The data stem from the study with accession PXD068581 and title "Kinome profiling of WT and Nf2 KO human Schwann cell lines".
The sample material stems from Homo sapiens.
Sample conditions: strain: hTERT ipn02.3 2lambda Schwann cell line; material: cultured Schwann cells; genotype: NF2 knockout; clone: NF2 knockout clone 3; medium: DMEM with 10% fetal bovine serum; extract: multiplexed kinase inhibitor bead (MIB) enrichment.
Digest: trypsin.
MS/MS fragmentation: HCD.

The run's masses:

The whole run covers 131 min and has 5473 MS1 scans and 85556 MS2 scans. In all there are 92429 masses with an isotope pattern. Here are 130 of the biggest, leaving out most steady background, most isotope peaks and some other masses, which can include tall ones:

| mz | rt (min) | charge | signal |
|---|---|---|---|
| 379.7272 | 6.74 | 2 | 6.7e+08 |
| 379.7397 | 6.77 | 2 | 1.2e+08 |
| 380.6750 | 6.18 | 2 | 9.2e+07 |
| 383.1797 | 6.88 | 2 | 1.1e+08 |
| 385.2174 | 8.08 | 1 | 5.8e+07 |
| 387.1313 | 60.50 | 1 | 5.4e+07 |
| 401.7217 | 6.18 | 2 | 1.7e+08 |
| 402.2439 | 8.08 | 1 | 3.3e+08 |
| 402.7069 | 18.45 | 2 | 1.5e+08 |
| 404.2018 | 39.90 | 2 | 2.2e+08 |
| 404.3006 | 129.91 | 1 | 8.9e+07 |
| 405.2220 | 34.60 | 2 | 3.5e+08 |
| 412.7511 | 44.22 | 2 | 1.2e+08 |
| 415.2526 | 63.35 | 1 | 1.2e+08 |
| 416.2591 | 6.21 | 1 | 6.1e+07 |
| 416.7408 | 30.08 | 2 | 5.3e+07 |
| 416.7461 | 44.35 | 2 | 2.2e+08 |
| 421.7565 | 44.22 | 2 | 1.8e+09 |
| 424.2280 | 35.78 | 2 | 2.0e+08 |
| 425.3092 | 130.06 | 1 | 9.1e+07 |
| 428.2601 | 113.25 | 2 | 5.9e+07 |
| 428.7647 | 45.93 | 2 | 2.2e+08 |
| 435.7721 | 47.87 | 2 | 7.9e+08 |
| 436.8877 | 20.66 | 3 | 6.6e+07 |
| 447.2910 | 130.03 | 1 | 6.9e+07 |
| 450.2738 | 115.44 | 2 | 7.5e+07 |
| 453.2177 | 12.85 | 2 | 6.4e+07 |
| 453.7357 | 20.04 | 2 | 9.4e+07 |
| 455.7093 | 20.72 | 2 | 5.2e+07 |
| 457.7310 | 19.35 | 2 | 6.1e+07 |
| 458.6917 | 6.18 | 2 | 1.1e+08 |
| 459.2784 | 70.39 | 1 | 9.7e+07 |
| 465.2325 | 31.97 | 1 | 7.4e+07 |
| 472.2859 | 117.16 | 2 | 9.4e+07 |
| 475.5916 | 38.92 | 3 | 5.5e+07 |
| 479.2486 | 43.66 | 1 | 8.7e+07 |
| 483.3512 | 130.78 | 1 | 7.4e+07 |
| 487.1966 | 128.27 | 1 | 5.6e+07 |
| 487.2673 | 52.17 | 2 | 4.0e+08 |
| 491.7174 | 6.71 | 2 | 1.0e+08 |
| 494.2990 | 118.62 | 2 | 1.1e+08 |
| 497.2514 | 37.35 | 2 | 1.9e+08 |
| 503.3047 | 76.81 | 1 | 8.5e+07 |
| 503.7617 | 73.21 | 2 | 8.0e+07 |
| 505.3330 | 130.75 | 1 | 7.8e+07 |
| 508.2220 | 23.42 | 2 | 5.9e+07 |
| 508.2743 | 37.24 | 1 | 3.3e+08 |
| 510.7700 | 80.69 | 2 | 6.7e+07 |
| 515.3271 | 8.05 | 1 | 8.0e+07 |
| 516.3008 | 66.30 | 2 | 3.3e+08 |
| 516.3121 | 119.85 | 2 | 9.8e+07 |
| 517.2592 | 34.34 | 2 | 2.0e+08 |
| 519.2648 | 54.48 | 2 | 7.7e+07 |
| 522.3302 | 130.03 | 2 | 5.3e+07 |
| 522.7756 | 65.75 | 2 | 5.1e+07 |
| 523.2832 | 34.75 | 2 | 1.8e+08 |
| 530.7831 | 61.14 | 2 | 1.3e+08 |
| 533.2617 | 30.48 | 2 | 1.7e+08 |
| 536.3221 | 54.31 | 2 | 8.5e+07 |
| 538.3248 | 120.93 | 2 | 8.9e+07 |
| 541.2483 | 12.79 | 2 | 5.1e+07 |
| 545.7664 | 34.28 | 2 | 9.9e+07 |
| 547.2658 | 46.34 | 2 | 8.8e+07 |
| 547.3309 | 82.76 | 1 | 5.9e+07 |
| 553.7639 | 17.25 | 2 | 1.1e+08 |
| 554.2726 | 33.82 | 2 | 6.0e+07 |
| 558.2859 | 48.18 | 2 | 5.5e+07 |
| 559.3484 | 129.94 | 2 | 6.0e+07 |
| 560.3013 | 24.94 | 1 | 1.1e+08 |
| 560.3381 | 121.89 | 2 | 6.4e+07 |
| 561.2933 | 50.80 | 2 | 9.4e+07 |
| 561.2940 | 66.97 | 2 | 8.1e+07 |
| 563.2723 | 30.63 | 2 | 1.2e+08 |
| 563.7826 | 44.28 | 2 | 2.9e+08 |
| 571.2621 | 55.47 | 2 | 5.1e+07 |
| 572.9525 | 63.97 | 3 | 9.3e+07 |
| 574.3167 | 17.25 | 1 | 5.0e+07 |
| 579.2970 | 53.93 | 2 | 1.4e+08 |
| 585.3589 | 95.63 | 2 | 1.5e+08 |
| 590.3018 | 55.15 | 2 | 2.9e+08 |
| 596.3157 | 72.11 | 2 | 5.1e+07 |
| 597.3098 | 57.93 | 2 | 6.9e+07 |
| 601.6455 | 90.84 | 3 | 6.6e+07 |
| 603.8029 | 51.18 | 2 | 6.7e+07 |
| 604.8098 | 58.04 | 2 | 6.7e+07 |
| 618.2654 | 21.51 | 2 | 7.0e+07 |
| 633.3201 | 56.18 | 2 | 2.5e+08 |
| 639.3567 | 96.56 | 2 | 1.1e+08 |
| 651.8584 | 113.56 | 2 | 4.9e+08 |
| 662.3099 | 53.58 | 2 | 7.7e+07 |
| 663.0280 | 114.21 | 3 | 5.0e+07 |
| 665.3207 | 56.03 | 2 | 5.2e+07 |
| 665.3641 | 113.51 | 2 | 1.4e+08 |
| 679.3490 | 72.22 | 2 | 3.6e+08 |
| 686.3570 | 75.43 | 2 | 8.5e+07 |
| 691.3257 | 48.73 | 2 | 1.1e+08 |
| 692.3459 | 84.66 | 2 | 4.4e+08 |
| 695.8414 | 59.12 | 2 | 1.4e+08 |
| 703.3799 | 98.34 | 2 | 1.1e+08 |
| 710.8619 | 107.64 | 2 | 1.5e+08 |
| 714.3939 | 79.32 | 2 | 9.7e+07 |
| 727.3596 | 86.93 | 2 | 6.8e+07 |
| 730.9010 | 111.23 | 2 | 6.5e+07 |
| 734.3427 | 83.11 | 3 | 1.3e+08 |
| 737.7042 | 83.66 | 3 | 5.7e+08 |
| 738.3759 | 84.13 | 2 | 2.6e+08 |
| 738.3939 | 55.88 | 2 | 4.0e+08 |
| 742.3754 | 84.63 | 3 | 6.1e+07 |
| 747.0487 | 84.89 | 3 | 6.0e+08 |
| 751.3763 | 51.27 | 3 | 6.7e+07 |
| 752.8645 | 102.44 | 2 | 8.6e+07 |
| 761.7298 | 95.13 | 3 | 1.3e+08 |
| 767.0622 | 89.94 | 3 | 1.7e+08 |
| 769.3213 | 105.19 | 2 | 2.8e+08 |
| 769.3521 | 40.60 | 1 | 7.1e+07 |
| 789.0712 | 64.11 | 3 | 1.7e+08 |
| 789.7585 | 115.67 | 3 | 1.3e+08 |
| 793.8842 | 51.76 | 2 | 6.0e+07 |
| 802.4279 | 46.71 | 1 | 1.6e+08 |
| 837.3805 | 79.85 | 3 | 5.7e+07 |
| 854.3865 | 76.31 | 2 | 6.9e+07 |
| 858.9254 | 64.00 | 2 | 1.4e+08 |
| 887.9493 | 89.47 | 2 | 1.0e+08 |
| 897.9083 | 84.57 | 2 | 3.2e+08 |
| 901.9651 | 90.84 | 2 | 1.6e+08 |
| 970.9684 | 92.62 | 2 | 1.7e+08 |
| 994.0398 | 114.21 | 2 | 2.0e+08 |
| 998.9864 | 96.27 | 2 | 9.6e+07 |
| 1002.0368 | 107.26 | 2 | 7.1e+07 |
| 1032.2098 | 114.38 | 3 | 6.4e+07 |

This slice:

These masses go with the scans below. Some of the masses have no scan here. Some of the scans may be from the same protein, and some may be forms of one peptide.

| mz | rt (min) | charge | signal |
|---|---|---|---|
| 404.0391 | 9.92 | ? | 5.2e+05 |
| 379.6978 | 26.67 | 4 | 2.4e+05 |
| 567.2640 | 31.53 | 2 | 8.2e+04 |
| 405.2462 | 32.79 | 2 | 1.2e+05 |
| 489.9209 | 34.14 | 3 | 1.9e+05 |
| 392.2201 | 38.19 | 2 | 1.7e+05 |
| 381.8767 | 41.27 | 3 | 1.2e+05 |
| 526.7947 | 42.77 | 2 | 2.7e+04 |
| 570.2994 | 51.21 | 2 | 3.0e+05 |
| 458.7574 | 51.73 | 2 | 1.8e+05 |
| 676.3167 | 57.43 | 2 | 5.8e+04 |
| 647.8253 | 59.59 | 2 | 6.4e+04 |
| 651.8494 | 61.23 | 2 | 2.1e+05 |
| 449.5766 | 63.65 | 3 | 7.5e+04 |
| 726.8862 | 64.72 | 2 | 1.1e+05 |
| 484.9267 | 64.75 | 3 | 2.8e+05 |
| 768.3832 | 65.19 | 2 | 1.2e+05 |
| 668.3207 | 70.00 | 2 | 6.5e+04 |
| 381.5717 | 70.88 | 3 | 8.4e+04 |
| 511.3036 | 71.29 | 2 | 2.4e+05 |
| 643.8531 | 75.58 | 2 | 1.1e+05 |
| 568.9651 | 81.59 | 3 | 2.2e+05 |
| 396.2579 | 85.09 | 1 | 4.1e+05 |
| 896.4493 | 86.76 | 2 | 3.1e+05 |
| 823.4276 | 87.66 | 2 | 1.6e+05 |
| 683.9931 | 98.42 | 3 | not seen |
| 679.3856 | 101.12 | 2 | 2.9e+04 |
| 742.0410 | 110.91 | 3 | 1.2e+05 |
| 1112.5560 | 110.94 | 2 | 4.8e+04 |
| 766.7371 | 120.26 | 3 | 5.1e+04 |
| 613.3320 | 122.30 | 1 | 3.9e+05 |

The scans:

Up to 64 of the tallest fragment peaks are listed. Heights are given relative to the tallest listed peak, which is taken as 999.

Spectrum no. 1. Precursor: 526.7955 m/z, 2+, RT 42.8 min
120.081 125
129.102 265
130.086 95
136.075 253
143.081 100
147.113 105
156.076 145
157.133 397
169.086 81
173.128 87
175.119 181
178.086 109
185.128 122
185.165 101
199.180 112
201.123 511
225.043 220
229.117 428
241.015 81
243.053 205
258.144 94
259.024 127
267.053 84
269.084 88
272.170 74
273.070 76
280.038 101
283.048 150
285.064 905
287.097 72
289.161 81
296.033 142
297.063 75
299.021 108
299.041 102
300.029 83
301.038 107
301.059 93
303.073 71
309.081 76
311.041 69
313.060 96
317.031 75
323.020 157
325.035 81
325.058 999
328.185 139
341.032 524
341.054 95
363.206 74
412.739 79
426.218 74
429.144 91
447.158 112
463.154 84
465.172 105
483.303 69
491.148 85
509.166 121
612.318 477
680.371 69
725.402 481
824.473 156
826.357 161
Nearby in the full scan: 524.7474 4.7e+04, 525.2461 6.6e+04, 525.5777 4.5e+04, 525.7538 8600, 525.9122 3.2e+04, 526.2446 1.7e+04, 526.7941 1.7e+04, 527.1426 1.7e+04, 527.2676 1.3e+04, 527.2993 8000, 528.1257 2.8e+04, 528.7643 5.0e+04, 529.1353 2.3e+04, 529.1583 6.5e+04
What each peak is: 175.119: y1 | 201.123: a2 | 229.117: b2 | 289.161: y2 | 328.185: b3 | 363.206: y6^2 | 412.739: y7^2 | 426.218: y3 | 612.318: y5 | 725.402: y6 | 824.473: y7
Best match: DLVLSVHNR [very strong]
From: Spliceosome associated factor 3, U4/U6 recycling protein (SART3, Q15020)

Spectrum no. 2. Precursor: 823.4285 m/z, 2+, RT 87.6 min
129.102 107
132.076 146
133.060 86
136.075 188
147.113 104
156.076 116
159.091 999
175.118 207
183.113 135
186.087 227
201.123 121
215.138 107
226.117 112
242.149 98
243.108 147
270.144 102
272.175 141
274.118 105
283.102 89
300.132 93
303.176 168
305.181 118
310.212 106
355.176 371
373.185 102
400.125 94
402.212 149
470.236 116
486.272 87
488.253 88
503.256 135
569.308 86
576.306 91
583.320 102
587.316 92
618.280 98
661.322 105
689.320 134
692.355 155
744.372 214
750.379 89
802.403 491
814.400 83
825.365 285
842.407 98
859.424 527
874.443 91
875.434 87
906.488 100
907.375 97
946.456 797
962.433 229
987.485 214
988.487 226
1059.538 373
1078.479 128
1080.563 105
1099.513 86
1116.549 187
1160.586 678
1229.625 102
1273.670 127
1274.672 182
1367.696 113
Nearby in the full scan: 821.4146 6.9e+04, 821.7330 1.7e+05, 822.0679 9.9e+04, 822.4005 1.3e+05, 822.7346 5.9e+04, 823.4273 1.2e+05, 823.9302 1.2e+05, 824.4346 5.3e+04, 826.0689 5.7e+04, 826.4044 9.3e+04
What each peak is: 159.091: immonium W | 175.118: y1 | 183.113: internal LS-H2O | 201.123: internal LS | 215.138: internal LT | 274.118: internal SW | 355.176: b3-H2O | 373.185: b3 | 486.272: b4 | 569.308: b5-H2O | 576.306: y5 | 587.316: b5 | 802.403: y7 | 859.424: y8 | 946.456: y9 | 1059.538: y10 | 1160.586: y11 | 1273.670: y12 | 1274.672: y12 M+1
Best match: VSWLTLSGPEQSSVR [very strong]
From: Golgi-specific brefeldin A-resistance guanine nucleotide exchange factor 1 (GBF1, Q92538)

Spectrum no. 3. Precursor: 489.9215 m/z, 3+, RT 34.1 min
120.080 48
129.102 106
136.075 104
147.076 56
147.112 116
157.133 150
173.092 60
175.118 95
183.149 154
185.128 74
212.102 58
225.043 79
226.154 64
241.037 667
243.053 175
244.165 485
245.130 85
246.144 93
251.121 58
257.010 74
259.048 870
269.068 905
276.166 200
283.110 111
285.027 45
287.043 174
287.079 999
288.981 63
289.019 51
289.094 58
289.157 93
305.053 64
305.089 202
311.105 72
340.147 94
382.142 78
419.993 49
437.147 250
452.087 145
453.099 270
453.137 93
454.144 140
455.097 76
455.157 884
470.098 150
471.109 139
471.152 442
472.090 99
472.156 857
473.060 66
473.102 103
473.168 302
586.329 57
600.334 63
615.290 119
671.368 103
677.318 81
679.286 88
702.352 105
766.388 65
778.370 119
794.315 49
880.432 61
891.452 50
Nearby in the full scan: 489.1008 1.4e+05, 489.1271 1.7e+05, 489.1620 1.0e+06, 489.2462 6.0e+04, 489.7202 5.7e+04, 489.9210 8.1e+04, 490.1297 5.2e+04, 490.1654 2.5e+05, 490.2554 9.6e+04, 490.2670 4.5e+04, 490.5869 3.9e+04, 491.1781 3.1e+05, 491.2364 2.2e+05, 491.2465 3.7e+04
What each peak is: 175.118: y1 | 183.149: a2 | 251.121: y5-H2O^2 | 276.166: y2 | 289.157: b6^2 | 677.318: y7 | 778.370: y8 | 891.452: y9
Best match: PLASAHLTSAAGDTR [weak]
From: Golgi-specific brefeldin A-resistance guanine nucleotide exchange factor 1 (GBF1, Q92538), if the peptide is right

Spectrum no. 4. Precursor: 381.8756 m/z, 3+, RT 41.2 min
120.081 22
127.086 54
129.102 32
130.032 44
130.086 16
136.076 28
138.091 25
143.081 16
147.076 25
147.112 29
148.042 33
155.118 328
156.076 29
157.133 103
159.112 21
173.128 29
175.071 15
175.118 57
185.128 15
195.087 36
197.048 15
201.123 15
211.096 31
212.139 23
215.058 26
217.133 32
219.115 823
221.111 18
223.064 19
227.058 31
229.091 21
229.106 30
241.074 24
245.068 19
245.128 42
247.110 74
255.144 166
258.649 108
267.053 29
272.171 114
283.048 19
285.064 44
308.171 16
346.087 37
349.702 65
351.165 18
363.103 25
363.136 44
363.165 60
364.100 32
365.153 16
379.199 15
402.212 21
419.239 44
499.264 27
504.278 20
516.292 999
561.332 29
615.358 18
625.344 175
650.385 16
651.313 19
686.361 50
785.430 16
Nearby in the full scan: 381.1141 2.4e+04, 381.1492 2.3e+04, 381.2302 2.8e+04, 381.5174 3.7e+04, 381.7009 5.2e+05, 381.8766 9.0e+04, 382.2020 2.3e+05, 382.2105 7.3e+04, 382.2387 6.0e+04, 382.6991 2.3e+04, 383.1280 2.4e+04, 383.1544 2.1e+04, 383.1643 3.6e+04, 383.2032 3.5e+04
What each peak is: 129.102: y1-H2O | 130.086: y1-NH3 | 147.112: y1 | 157.133: a2 | 185.128: b2 | 379.199: y3 | 499.264: b10^2 | 686.361: y6 | 785.430: y7
Best match: ALSSVGLHMTK [strong]
From: Spliceosome associated factor 3, U4/U6 recycling protein (SART3, Q15020)

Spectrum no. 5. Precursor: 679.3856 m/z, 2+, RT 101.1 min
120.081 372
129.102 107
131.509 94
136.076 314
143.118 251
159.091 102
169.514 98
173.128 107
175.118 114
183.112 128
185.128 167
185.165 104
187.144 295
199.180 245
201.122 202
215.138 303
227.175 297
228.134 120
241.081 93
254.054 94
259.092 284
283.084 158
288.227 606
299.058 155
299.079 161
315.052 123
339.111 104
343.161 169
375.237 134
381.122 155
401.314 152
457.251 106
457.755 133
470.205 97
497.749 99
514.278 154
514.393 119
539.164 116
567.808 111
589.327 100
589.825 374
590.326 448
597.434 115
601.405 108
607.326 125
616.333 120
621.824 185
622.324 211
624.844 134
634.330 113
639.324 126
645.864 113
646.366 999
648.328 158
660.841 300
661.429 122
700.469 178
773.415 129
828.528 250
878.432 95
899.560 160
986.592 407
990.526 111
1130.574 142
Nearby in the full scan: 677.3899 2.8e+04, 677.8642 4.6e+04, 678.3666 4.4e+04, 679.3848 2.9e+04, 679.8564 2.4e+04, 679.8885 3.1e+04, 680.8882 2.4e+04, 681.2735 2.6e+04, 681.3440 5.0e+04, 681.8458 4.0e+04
What each peak is: 175.118: y1 | 241.081: b2-H2O | 259.092: b2 | 375.237: y3 | 601.405: y5 | 700.469: y6 | 828.528: y7 | 899.560: y8 | 986.592: y9
Best match: EEISAQVLLSLR [strong]
From: Golgi-specific brefeldin A-resistance guanine nucleotide exchange factor 1 (GBF1, Q92538)

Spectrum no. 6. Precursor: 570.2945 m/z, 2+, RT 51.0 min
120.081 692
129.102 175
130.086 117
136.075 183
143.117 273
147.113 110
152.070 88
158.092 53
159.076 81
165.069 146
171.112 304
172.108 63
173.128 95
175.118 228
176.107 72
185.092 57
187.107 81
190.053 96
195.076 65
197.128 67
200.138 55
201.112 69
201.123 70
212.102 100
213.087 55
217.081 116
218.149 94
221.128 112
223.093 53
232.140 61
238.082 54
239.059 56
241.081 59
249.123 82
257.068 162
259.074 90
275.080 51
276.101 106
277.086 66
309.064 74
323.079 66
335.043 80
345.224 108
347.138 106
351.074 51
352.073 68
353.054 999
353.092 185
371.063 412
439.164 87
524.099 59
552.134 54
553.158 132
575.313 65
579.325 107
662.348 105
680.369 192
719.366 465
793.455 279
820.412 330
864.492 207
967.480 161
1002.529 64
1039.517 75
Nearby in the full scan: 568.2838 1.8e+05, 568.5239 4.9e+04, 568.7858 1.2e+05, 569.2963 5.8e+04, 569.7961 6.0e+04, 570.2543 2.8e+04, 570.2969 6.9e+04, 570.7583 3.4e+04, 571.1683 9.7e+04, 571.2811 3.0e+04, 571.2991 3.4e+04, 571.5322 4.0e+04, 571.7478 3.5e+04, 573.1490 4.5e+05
What each peak is: 136.075: immonium Y | 158.092: y1-NH3 | 175.118: y1 | 212.102: b2-CH4SO | 259.074: b2-NH3 | 276.101: b2 | 347.138: b3 | 579.325: y4 | 680.369: y5 | 793.455: y6 | 864.492: y7
Best match: M[Oxidation]QALTYLQR [very strong]
From: Golgi-specific brefeldin A-resistance guanine nucleotide exchange factor 1 (GBF1, Q92538)

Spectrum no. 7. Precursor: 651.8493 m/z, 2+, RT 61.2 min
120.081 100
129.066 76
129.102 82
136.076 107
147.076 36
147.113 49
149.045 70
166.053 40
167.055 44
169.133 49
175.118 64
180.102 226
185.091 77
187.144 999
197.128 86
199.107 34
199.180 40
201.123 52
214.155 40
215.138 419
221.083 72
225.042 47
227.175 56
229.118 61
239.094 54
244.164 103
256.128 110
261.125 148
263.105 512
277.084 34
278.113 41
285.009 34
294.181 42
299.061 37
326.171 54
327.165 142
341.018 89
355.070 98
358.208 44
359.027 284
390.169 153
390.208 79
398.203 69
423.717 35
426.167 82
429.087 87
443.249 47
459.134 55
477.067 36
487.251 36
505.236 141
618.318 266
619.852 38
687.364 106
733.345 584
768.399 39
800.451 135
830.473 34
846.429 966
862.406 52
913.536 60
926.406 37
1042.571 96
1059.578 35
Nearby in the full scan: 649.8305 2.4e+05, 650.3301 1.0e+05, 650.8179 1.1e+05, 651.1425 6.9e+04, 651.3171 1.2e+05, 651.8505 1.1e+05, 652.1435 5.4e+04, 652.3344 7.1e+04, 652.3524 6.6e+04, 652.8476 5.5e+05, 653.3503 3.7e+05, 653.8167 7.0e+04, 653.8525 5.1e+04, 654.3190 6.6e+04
What each peak is: 129.102: y1-H2O | 147.113: y1 | 197.128: b2-CH4SO | 244.164: y2 | 261.125: b2 | 326.171: b3-CH4SO | 358.208: y3 | 390.169: b3 | 487.251: y4 | 619.852: precursor-CH4SO^2 | 687.364: y6 | 800.451: y7 | 913.536: y8 | 1042.571: y9
Best match: LM[Oxidation]EIITVENPK [strong]
From: Golgi-specific brefeldin A-resistance guanine nucleotide exchange factor 1 (GBF1, Q92538)

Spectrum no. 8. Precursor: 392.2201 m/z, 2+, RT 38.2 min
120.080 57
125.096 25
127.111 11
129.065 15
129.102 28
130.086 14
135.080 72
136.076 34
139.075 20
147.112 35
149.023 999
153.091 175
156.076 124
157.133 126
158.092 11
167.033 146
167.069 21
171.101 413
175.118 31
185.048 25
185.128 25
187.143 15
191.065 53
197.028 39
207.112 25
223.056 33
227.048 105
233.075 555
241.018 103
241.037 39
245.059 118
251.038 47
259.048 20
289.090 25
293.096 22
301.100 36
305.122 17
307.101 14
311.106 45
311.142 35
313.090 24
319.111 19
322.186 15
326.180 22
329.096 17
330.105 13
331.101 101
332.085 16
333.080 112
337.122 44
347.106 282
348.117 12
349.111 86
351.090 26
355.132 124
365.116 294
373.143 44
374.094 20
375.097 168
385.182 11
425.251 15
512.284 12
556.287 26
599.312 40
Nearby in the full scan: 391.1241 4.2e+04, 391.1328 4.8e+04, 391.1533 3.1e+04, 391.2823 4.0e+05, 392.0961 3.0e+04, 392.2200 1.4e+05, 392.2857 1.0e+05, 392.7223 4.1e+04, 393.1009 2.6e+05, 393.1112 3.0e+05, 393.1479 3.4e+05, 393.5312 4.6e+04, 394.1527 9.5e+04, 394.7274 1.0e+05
Compared with scan 4, this peptide measures about 360.18 Da lighter. Recurring here: scan 4's b2. Shifted by that mass: that scan's y6 to 326.180 (y3 here), y7 to 425.251 (y4 here).
What each peak is: 156.076: y1 | 157.133: a2 | 185.128: b2 | 326.180: y3 | 425.251: y4 | 512.284: y5 | 599.312: y6
Best match: ALSSVGLH [moderate]
From: Spliceosome associated factor 3, U4/U6 recycling protein (SART3, Q15020), if the peptide is right

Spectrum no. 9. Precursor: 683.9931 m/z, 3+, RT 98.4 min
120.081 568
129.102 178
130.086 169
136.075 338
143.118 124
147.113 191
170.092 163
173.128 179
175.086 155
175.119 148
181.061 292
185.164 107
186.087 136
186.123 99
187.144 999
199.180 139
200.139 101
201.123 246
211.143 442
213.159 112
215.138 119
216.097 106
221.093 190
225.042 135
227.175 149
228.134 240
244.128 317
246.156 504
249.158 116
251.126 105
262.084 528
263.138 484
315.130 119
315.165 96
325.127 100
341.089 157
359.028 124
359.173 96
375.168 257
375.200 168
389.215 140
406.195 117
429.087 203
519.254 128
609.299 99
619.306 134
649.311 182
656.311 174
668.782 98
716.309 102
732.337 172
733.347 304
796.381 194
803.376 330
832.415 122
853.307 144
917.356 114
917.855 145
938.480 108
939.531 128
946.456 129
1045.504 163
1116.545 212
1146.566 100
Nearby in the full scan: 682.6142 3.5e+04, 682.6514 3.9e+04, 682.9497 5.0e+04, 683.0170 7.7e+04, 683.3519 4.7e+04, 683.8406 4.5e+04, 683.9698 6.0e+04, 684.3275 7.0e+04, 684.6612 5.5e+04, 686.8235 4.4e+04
What each peak is: 120.081: immonium F | 175.119: y1 | 246.156: y2 | 251.126: y5-H2O^2 | 262.084: b2 | 375.168: b3 | 519.254: y5 | 609.299: y11^2 | 656.311: y6 | 732.337: y13^2 | 803.376: y7 | 1045.504: y9 | 1116.545: y10
Best match: NM[Oxidation]LLVMDTAEIFHSADAR [very strong]
From: Golgi-specific brefeldin A-resistance guanine nucleotide exchange factor 1 (GBF1, Q92538)

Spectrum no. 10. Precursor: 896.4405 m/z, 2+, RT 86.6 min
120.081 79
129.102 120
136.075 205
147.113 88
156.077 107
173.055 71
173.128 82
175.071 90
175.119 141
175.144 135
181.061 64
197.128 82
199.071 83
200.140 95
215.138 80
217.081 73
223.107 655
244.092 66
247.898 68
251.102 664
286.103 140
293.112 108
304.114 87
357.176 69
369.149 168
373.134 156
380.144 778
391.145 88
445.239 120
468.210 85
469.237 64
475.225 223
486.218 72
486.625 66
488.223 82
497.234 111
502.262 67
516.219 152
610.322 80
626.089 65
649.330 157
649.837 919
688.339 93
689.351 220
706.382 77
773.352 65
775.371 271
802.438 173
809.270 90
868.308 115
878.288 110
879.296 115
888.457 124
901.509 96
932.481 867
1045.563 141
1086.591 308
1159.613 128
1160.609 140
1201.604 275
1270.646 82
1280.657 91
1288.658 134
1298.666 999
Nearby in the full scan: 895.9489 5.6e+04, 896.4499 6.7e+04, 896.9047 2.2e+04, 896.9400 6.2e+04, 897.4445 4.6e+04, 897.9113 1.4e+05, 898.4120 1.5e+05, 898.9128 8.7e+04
What each peak is: 120.081: immonium F | 129.102: y1-H2O | 147.113: y1 | 175.071: b2 | 286.103: b3-H2O | 304.114: b3 | 357.176: internal IEN | 373.134: b4-H2O | 391.145: b4 | 445.239: y4 | 486.218: b5-H2O | 502.262: y5 | 649.330: y6 | 932.481: y9 | 1045.563: y10 | 1159.613: y11 | 1160.609: y11 M+1 | 1270.646: y12-H2O | 1288.658: y12
Best match: SSESIENLPSVFGSNPK [very strong]
From: Golgi-specific brefeldin A-resistance guanine nucleotide exchange factor 1 (GBF1, Q92538)

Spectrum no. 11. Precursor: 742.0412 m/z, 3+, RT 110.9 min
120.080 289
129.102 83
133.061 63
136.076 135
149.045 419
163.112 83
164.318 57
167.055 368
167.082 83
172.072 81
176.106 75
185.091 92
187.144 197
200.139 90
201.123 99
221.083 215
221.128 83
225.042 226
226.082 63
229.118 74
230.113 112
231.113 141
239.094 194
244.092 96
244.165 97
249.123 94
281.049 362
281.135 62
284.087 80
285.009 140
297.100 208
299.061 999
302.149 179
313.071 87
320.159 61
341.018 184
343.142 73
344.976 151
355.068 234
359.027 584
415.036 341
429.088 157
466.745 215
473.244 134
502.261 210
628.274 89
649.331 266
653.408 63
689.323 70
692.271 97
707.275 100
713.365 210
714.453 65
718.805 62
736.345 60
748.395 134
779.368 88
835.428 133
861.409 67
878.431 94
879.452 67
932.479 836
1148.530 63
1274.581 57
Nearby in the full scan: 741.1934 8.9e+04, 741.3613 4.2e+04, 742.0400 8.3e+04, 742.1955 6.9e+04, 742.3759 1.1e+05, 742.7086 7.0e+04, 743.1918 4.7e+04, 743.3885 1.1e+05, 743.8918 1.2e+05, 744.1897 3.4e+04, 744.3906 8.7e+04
Compared with scan 10, the neutral mass is about 432.24 Da heavier. Recurring here: scan 10's y5, y6 and y9. Shifted by that mass: scan 10's b3 to 736.345 (b7 here).
What each peak is: 120.080: immonium F | 129.102: y1-H2O | 221.128: a2 | 231.113: b2-H2O | 244.165: y2 | 249.123: b2 | 302.149: b3-H2O | 320.159: b3 | 466.745: y9^2 | 502.261: y5 | 649.331: y6 | 736.345: b7 | 748.395: y7 | 835.428: y8 | 932.479: y9
Best match: FTALSSESIENLPSVFGSNPK [strong]
From: Golgi-specific brefeldin A-resistance guanine nucleotide exchange factor 1 (GBF1, Q92538)

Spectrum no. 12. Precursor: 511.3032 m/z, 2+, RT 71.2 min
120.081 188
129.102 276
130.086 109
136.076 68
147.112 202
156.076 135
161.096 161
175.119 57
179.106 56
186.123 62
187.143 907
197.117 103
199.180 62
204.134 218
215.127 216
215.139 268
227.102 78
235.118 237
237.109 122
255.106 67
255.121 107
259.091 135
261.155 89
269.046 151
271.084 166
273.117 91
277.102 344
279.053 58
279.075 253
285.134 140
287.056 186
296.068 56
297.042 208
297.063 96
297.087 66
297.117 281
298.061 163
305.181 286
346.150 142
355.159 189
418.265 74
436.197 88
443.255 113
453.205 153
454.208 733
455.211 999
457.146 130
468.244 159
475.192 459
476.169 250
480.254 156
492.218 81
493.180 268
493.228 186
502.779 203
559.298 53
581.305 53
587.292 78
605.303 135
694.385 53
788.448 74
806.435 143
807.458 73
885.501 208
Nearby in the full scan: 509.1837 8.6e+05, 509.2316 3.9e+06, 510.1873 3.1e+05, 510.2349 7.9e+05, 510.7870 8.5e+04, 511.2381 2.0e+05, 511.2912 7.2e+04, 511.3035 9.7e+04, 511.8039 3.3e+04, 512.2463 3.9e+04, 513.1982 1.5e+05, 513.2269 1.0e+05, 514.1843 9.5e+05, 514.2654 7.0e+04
What each peak is: 156.076: y1 | 187.143: a2 | 215.139: b2 | 480.254: y5 | 581.305: y6 | 694.385: y7
Best match: TLLLTPVGAH [strong]
From: Golgi-specific brefeldin A-resistance guanine nucleotide exchange factor 1 (GBF1, Q92538)

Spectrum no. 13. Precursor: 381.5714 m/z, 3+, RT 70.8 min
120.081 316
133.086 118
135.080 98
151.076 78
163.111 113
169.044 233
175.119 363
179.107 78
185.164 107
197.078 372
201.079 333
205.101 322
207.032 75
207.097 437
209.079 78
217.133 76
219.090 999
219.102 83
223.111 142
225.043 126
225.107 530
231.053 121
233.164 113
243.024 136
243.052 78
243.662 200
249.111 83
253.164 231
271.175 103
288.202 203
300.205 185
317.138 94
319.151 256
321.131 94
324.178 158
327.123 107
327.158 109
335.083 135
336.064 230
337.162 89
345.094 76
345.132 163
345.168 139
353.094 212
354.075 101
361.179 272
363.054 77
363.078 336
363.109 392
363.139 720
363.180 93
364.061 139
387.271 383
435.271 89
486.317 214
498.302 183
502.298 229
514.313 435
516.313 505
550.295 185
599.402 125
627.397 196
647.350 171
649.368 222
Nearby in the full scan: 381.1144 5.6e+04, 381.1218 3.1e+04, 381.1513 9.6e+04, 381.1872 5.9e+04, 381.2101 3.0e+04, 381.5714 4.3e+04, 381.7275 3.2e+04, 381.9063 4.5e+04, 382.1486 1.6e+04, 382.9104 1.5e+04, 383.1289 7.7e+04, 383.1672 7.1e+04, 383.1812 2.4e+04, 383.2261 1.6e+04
What each peak is: 120.081: immonium F | 175.119: y1 | 253.164: b2-NH3 | 271.175: y2-NH3 | 288.202: y2 | 387.271: y3 | 486.317: a4 | 498.302: y4-H2O | 514.313: b4 | 516.313: y4 | 599.402: a5 | 627.397: b5
Best match: LRPFLEVIR [very strong]
From: Golgi-specific brefeldin A-resistance guanine nucleotide exchange factor 1 (GBF1, Q92538)

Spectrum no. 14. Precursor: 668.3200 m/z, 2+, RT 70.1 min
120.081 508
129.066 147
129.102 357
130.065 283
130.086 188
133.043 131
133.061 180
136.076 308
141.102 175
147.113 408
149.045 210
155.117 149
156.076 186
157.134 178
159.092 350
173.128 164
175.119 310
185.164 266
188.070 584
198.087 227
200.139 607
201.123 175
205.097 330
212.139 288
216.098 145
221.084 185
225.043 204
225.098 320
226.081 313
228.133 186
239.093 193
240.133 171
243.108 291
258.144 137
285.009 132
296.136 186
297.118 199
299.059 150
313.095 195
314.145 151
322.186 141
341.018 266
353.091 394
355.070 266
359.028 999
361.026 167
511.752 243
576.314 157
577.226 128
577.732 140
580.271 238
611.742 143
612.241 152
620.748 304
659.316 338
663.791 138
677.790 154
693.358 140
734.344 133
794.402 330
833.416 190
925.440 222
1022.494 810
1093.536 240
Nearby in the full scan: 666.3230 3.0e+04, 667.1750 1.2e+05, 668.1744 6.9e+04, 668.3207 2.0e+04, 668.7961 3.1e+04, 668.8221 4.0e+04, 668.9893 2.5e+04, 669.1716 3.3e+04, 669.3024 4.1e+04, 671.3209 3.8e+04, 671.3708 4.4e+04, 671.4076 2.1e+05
What each peak is: 120.081: immonium F | 175.119: y1 | 225.098: b2-H2O | 226.081: b2-NH3 | 243.108: b2 | 296.136: b3-H2O | 297.118: b3-NH3 | 314.145: b3 | 322.186: y2 | 511.752: y8^2 | 580.271: y4 | 659.316: precursor-H2O^2 | 693.358: y5 | 794.402: y6 | 925.440: y7 | 1022.494: y8 | 1093.536: y9
Best match: QNAPMTLEEFR [very strong]
From: Golgi-specific brefeldin A-resistance guanine nucleotide exchange factor 1 (GBF1, Q92538)

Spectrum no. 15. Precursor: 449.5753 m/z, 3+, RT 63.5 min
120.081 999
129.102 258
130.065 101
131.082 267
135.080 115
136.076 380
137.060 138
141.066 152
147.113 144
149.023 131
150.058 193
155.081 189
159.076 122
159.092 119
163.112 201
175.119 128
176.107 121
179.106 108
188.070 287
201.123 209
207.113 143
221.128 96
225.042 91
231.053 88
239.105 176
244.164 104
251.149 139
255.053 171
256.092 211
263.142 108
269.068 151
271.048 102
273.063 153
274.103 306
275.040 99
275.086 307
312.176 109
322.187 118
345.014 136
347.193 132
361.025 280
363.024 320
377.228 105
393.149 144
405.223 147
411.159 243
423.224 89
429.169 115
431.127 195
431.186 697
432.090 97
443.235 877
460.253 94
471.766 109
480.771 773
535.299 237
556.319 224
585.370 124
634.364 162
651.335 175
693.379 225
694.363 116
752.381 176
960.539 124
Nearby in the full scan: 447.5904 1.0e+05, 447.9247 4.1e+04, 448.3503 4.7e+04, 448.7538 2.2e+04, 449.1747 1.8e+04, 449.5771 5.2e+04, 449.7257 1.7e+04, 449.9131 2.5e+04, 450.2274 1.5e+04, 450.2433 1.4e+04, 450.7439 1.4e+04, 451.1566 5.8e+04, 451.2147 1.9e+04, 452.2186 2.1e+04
What each peak is: 131.082: a2 | 141.066: b2-H2O | 159.076: b2 | 175.119: y1 | 256.092: b3-H2O | 274.103: b3 | 347.193: y7^2 | 405.223: internal PGLH | 443.235: y5 | 480.771: y10^2 | 556.319: y6 | 693.379: y7 | 960.539: y10
Best match: ASDIPGLHLPGGGR [very strong]
From: Golgi-specific brefeldin A-resistance guanine nucleotide exchange factor 1 (GBF1, Q92538)

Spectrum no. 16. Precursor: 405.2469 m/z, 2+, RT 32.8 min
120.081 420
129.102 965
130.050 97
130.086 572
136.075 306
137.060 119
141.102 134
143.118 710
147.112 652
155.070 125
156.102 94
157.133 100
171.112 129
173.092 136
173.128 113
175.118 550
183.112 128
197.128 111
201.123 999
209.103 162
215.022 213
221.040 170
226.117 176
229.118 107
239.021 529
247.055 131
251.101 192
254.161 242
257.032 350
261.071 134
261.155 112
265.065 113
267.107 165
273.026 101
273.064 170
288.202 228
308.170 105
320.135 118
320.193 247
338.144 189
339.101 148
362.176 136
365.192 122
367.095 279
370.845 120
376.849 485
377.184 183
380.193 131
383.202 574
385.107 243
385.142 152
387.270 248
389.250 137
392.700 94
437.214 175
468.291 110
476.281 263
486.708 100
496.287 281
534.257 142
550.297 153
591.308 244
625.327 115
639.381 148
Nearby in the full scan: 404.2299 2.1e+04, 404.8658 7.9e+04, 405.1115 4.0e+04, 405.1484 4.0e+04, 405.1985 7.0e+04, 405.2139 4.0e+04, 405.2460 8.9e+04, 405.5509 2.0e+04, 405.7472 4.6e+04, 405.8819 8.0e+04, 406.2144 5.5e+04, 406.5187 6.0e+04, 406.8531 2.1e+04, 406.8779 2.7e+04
What each peak is: 129.102: y1-H2O | 130.086: y1-NH3 | 143.118: a2 | 147.112: y1 | 171.112: b2 | 308.170: b3 | 320.193: y5^2 | 437.214: b4 | 550.297: b5 | 639.381: y5
Best match: GLHELLK [strong]
From: Golgi-specific brefeldin A-resistance guanine nucleotide exchange factor 1 (GBF1, Q92538)

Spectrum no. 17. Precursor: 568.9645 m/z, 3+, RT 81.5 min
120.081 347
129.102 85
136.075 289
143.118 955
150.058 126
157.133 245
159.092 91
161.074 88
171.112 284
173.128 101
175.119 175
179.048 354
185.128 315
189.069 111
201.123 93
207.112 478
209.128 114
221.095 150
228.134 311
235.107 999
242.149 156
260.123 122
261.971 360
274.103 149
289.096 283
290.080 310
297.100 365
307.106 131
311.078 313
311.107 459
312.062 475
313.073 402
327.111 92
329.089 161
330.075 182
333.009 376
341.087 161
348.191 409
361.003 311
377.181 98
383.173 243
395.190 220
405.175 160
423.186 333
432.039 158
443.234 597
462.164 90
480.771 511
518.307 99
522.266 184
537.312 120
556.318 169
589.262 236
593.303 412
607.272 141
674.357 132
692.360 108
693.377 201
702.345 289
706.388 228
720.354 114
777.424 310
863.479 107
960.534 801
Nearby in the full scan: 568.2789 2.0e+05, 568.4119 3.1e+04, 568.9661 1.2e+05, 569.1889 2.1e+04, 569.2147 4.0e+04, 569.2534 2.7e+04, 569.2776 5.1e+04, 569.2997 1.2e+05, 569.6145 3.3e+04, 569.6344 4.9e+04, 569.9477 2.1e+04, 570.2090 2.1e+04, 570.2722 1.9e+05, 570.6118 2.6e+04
Compared with scan 15, the neutral mass is about 358.17 Da heavier. The peaks in common include scan 15's y1, y5, y6, y7, y10 and y10^2.
What each peak is: 143.118: a2 | 171.112: b2 | 175.119: y1 | 228.134: b3 | 274.103: internal ASD | 443.234: y5 | 480.771: y10^2 | 518.307: internal PGLHL | 537.312: y11^2 | 556.318: y6 | 693.377: y7 | 863.479: y9 | 960.534: y10
Best match: AVGMASDIPGLHLPGGGR [very strong]
From: Golgi-specific brefeldin A-resistance guanine nucleotide exchange factor 1 (GBF1, Q92538)

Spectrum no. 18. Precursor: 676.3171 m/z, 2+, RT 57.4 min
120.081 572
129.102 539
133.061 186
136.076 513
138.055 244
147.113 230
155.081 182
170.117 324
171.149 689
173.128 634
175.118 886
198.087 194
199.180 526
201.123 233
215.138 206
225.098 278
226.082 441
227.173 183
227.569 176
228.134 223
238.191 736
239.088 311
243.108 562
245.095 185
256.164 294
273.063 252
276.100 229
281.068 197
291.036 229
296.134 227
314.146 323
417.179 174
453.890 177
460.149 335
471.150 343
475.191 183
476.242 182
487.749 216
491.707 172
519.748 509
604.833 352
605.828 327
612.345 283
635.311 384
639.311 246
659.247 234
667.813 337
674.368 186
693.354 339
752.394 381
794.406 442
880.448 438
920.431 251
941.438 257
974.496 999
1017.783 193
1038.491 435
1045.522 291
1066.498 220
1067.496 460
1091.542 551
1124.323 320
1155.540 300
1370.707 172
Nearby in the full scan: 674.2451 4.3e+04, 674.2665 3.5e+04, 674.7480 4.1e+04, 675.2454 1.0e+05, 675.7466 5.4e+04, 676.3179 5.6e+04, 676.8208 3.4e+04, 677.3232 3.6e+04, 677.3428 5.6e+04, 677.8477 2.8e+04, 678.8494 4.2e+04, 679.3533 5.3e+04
Compared with scan 14, this peptide measures about 15.99 Da heavier. The peaks in common include scan 14's b2, b3, y1, y5 and y6. Shifted by that mass, divided by the ion's charge: scan 14's y7 to 941.438, y8 to 1038.491, y8^2 to 519.748.
What each peak is: 120.081: immonium F | 175.118: y1 | 225.098: b2-H2O | 226.082: b2-NH3 | 243.108: b2 | 296.134: b3-H2O | 314.146: b3 | 417.179: internal APM[Oxidation]T | 487.749: y8-CH4SO^2 | 519.748: y8^2 | 693.354: y5 | 794.406: y6 | 941.438: y7 | 974.496: y8-CH4SO | 1038.491: y8 | 1045.522: y9-CH4SO
Best match: QNAPM[Oxidation]TLEEFR [very strong]
From: Golgi-specific brefeldin A-resistance guanine nucleotide exchange factor 1 (GBF1, Q92538)

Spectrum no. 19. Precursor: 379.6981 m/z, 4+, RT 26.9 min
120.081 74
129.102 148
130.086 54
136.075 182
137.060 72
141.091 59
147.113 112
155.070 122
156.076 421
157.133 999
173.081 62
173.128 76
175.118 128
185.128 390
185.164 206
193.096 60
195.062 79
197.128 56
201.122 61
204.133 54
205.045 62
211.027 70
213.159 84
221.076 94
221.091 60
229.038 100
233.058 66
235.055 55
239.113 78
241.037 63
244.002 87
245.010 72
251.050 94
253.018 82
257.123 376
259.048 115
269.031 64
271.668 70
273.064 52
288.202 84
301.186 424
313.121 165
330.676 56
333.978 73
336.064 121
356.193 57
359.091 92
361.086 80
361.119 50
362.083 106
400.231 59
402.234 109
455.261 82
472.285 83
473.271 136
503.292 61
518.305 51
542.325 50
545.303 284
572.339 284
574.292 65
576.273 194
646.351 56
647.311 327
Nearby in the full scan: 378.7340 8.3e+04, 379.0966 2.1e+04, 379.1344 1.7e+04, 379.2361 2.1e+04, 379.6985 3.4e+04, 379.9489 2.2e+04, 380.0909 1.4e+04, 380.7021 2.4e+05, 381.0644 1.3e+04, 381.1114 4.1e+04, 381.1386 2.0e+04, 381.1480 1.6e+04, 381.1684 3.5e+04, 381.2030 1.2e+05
What each peak is: 175.118: y1 | 288.202: y2 | 301.186: y5^2
Best match: EELNMIQGALELR [weak]
From: Metal transporter CNNM4 (CNNM4, Q6P4Q7), if the peptide is right

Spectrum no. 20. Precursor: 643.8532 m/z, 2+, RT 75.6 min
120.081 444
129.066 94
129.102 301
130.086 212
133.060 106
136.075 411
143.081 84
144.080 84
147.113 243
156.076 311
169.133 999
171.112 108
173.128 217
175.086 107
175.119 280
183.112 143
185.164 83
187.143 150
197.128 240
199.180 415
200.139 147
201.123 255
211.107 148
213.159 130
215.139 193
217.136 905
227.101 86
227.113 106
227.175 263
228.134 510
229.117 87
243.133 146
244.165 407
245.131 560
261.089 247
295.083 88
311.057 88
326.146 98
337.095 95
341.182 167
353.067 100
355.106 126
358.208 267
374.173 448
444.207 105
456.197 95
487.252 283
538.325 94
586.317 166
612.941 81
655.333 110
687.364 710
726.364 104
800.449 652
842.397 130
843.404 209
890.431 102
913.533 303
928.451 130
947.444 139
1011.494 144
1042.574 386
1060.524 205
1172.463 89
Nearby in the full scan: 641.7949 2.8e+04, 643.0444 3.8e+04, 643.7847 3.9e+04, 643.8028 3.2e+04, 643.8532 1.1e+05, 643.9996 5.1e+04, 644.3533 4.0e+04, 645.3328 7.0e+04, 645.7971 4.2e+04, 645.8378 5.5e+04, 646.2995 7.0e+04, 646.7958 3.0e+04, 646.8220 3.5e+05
Compared with scan 7, the neutral mass is about 15.99 Da lighter. Shared peaks include scan 7's y1, y2, y3, y6, y8 and y9. Moved by the same mass: scan 7's b2 to 245.131, b3 to 374.173.
What each peak is: 129.102: y1-H2O | 130.086: y1-NH3 | 147.113: y1 | 217.136: a2 | 244.165: y2 | 245.131: b2 | 341.182: y3-NH3 | 358.208: y3 | 374.173: b3 | 444.207: internal TVEN | 487.252: b4 | 586.317: y5 | 687.364: y6 | 800.449: b7 | 913.533: y8 | 1042.574: y9
Best match: LMEIITVENPK [very strong]
From: Golgi-specific brefeldin A-resistance guanine nucleotide exchange factor 1 (GBF1, Q92538)

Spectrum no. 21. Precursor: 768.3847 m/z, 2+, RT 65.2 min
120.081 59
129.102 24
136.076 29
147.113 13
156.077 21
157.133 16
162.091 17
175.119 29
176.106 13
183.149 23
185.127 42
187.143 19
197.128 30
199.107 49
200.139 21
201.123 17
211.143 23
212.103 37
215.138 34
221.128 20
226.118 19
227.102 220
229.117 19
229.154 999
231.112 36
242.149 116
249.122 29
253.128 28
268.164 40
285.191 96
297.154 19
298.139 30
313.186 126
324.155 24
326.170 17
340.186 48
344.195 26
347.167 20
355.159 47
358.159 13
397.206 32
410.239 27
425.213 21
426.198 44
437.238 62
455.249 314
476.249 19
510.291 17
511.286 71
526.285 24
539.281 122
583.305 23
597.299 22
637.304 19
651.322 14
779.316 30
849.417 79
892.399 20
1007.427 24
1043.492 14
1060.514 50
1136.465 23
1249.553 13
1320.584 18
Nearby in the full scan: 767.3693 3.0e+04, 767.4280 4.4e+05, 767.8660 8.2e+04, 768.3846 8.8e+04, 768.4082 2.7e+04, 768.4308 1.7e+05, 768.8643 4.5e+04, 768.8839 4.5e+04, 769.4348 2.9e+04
What each peak is: 120.081: immonium F | 156.077: y1 | 221.128: a2 | 231.112: b2-H2O | 249.122: b2 | 253.128: y2 | 344.195: b3-H2O | 425.213: y8^2 | 476.249: b4 | 651.322: y6 | 849.417: y8 | 1043.492: y10-NH3 | 1060.514: y10
Best match: FTLNPNPTGVQNPH [strong]
From: Dual specificity mitogen-activated protein kinase kinase 4 (MAP2K4, P45985)

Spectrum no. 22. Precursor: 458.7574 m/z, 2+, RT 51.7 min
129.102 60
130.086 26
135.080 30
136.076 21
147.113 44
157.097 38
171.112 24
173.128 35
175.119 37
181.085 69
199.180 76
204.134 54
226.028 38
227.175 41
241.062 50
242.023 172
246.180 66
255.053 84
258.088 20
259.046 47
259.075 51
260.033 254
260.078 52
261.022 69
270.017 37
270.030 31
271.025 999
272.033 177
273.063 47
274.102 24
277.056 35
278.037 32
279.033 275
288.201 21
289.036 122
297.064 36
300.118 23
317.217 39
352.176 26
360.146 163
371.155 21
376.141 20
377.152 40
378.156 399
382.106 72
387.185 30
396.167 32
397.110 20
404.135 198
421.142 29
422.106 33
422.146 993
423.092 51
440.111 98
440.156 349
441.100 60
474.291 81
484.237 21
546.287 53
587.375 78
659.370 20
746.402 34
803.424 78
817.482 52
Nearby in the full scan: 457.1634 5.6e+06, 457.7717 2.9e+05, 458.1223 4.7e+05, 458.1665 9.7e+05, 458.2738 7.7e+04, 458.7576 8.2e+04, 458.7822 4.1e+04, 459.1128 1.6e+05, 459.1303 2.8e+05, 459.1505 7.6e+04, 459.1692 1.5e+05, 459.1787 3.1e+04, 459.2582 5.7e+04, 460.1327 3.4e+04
What each peak is: 175.119: y1 | 288.201: y2 | 546.287: y4 | 659.370: y5
Best match: KELEELR [weak]; alternatively LGVTANDVK [very weak]
From: Spliceosome associated factor 3, U4/U6 recycling protein (SART3, Q15020) (or a close relative), if the peptide is right

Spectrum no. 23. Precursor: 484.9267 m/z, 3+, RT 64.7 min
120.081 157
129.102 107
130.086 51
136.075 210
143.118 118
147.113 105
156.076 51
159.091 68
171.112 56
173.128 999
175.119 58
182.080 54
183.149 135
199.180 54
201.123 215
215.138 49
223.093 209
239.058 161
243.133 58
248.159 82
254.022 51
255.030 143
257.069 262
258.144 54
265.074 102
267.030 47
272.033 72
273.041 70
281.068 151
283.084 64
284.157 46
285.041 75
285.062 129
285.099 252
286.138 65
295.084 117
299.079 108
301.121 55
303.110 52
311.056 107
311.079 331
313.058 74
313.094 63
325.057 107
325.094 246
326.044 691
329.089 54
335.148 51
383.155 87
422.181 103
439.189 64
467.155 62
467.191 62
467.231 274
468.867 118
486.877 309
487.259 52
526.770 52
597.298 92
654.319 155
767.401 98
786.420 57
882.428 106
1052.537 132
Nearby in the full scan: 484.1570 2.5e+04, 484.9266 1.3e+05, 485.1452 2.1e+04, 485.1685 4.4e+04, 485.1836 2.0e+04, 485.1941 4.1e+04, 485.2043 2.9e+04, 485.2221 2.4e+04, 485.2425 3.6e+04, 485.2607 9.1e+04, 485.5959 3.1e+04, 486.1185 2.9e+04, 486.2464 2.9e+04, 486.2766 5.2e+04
What each peak is: 129.102: y1-H2O | 130.086: y1-NH3 | 147.113: y1 | 173.128: a2 | 201.123: b2 | 248.159: y2 | 258.144: internal TVG | 284.157: b3-H2O | 286.138: internal GLD | 526.770: y10^2 | 597.298: y5 | 654.319: y6 | 767.401: y7 | 882.428: y8 | 1052.537: y10
Best match: SLTVGLDLGPHDTK [very strong]
From: Golgi-specific brefeldin A-resistance guanine nucleotide exchange factor 1 (GBF1, Q92538)

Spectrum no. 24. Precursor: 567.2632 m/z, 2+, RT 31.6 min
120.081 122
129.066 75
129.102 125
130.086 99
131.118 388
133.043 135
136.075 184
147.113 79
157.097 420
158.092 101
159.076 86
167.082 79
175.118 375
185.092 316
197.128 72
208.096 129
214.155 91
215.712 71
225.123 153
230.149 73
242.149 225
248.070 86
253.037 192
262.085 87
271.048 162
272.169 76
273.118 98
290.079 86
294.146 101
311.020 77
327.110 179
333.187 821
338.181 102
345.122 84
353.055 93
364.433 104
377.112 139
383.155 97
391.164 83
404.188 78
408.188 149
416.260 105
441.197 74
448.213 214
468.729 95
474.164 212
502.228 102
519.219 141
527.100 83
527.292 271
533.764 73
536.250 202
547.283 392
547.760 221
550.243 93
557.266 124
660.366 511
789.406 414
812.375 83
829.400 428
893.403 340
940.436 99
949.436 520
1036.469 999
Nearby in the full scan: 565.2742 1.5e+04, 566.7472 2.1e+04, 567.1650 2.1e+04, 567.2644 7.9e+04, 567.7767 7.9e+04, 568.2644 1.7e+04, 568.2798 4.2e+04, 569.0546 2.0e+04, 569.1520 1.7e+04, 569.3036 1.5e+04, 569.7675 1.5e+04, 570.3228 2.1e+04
What each peak is: 133.043: immonium C(cam) | 157.097: a2 | 158.092: y1-NH3 | 159.076: internal GT | 167.082: b2-H2O | 175.118: y1 | 185.092: b2 | 248.070: internal SC[Carbamidomethyl] | 262.085: internal C[Carbamidomethyl]E-CO | 290.079: internal C[Carbamidomethyl]E | 327.110: b3-H2O | 333.187: y3 | 345.122: b3 | 377.112: internal SC[Carbamidomethyl]E | 448.213: y4 | 474.164: b4 | 502.228: internal C[Carbamidomethyl]EIV | 547.283: y5 | 660.366: y6 | 789.406: y7 | 949.436: y8 | 1036.469: y9
Best match: PSC[Carbamidomethyl]EIVDGTR [very strong]
From: Golgi-specific brefeldin A-resistance guanine nucleotide exchange factor 1 (GBF1, Q92538)

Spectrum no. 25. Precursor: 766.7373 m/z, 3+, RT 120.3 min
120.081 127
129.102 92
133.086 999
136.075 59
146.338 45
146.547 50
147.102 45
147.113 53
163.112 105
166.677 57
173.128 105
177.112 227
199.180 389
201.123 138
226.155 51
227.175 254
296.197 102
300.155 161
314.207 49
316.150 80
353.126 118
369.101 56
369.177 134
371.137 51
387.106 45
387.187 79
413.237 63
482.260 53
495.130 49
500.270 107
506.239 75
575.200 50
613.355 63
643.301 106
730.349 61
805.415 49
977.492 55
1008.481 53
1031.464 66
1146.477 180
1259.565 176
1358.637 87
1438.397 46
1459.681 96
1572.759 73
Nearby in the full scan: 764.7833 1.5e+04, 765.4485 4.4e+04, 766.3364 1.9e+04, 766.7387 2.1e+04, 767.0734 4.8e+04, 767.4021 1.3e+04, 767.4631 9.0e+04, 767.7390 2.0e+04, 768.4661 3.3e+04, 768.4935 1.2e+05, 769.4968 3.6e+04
What each peak is: 129.102: y1-H2O | 147.113: y1 | 199.180: a2 | 201.123: y2-NH3 | 227.175: b2 | 296.197: b3-H2O | 300.155: internal LDA | 314.207: b3 | 316.150: internal SLD | 387.187: internal SLDA | 413.237: internal LDAL | 506.239: y4 | 613.355: b6 | 643.301: y5 | 730.349: y13^2 | 1031.464: y9 | 1146.477: y10 | 1259.565: y11 | 1358.637: y12 | 1459.681: y13 | 1572.759: y14
Best match: LLSLDALLTVIDSTEAHC[Carbamidomethyl]QAK [very strong]
From: Golgi-specific brefeldin A-resistance guanine nucleotide exchange factor 1 (GBF1, Q92538)

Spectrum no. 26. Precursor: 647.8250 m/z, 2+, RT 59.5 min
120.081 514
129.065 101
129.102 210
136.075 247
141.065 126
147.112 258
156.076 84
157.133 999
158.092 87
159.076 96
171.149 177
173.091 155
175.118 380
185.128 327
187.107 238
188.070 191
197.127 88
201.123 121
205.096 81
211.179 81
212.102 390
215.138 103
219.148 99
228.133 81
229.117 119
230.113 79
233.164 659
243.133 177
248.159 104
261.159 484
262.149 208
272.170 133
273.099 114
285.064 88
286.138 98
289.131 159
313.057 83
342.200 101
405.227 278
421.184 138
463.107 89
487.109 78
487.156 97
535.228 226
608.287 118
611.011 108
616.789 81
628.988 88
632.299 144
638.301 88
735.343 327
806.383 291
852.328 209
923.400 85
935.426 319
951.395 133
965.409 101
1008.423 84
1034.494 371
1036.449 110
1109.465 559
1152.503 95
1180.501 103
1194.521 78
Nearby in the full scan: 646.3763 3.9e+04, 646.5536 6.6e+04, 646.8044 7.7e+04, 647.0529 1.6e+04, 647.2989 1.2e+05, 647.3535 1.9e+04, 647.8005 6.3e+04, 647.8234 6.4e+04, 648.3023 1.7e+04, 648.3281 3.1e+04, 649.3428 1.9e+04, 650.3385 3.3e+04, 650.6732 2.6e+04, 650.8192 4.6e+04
What each peak is: 120.081: immonium F | 129.102: y1-H2O | 147.112: y1 | 233.164: a2 | 261.159: b2 | 289.131: y2-H2O | 421.184: y4 | 535.228: y5 | 735.343: y7 | 806.383: y8 | 935.426: y9 | 1034.494: y10
Best match: IFVEASLNGGC[Carbamidomethyl]K [very strong]
From: Golgi-specific brefeldin A-resistance guanine nucleotide exchange factor 1 (GBF1, Q92538)

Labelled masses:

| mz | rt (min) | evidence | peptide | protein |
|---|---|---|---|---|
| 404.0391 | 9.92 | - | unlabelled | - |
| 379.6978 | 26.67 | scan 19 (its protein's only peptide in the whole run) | EELNMIQGALELR (only a guess) | CNNM4, if the peptide is right (rests on one peptide) |
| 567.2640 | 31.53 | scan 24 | PSC[Carbamidomethyl]EIVDGTR | GBF1 |
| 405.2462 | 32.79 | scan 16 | GLHELLK | GBF1 |
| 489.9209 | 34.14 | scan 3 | PLASAHLTSAAGDTR (only a guess) | GBF1, if the peptide is right |
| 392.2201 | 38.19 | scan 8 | ALSSVGLH (uncertain) | SART3, if the peptide is right |
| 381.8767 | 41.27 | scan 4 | ALSSVGLHMTK | SART3 |
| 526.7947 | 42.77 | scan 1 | DLVLSVHNR | SART3 |
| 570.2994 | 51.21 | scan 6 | M[Oxidation]QALTYLQR | GBF1 |
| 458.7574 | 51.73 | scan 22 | KELEELR (only a guess) | SART3 (or a close relative), if the peptide is right |
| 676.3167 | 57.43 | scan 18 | QNAPM[Oxidation]TLEEFR | GBF1 |
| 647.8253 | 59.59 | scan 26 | IFVEASLNGGC[Carbamidomethyl]K | GBF1 |
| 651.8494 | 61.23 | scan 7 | LM[Oxidation]EIITVENPK | GBF1 |
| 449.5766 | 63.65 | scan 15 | ASDIPGLHLPGGGR | GBF1 |
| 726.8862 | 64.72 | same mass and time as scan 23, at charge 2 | SLTVGLDLGPHDTK | GBF1 |
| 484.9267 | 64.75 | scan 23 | SLTVGLDLGPHDTK | GBF1 |
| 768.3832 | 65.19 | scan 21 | FTLNPNPTGVQNPH | MAP2K4 |
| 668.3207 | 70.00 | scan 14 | QNAPMTLEEFR | GBF1 |
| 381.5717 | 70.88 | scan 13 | LRPFLEVIR | GBF1 |
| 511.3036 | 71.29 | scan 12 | TLLLTPVGAH | GBF1 |
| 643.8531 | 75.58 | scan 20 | LMEIITVENPK | GBF1 |
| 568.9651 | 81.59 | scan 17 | AVGMASDIPGLHLPGGGR | GBF1 |
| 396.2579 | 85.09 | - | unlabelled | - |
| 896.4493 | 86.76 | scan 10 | SSESIENLPSVFGSNPK | GBF1 |
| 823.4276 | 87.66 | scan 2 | VSWLTLSGPEQSSVR | GBF1 |
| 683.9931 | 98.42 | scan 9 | NM[Oxidation]LLVMDTAEIFHSADAR | GBF1 |
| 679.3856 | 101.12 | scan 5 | EEISAQVLLSLR | GBF1 |
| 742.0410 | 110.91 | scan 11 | FTALSSESIENLPSVFGSNPK | GBF1 |
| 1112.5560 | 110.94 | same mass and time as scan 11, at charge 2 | FTALSSESIENLPSVFGSNPK | GBF1 |
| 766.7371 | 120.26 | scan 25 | LLSLDALLTVIDSTEAHC[Carbamidomethyl]QAK | GBF1 |
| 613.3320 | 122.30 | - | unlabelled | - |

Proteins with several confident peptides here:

- Scans 1 and 4: 2 peptides of Spliceosome associated factor 3, U4/U6 recycling protein (SART3, Q15020). These scans cover residues 213-223 and 362-370 of its 963 residues. Scans 8 and 22 may belong here too.
- Scans 2, 5, 6, 7, 9, 10, 11, 12, 13, 14, 15, 16, 17, 18, 20, 23, 24, 25 and 26: 17 peptides of Golgi-specific brefeldin A-resistance guanine nucleotide exchange factor 1 (GBF1, Q92538). These scans cover residues 65-73, 142-151, 503-513, 576-596, 612-621, 635-652, 846-856, 985-1005, 1081-1095, 1215-1226, 1246-1252, 1375-1388, 1421-1432, 1563-1571 and 1674-1691 of its 1860 residues. Scan 3 may belong here too.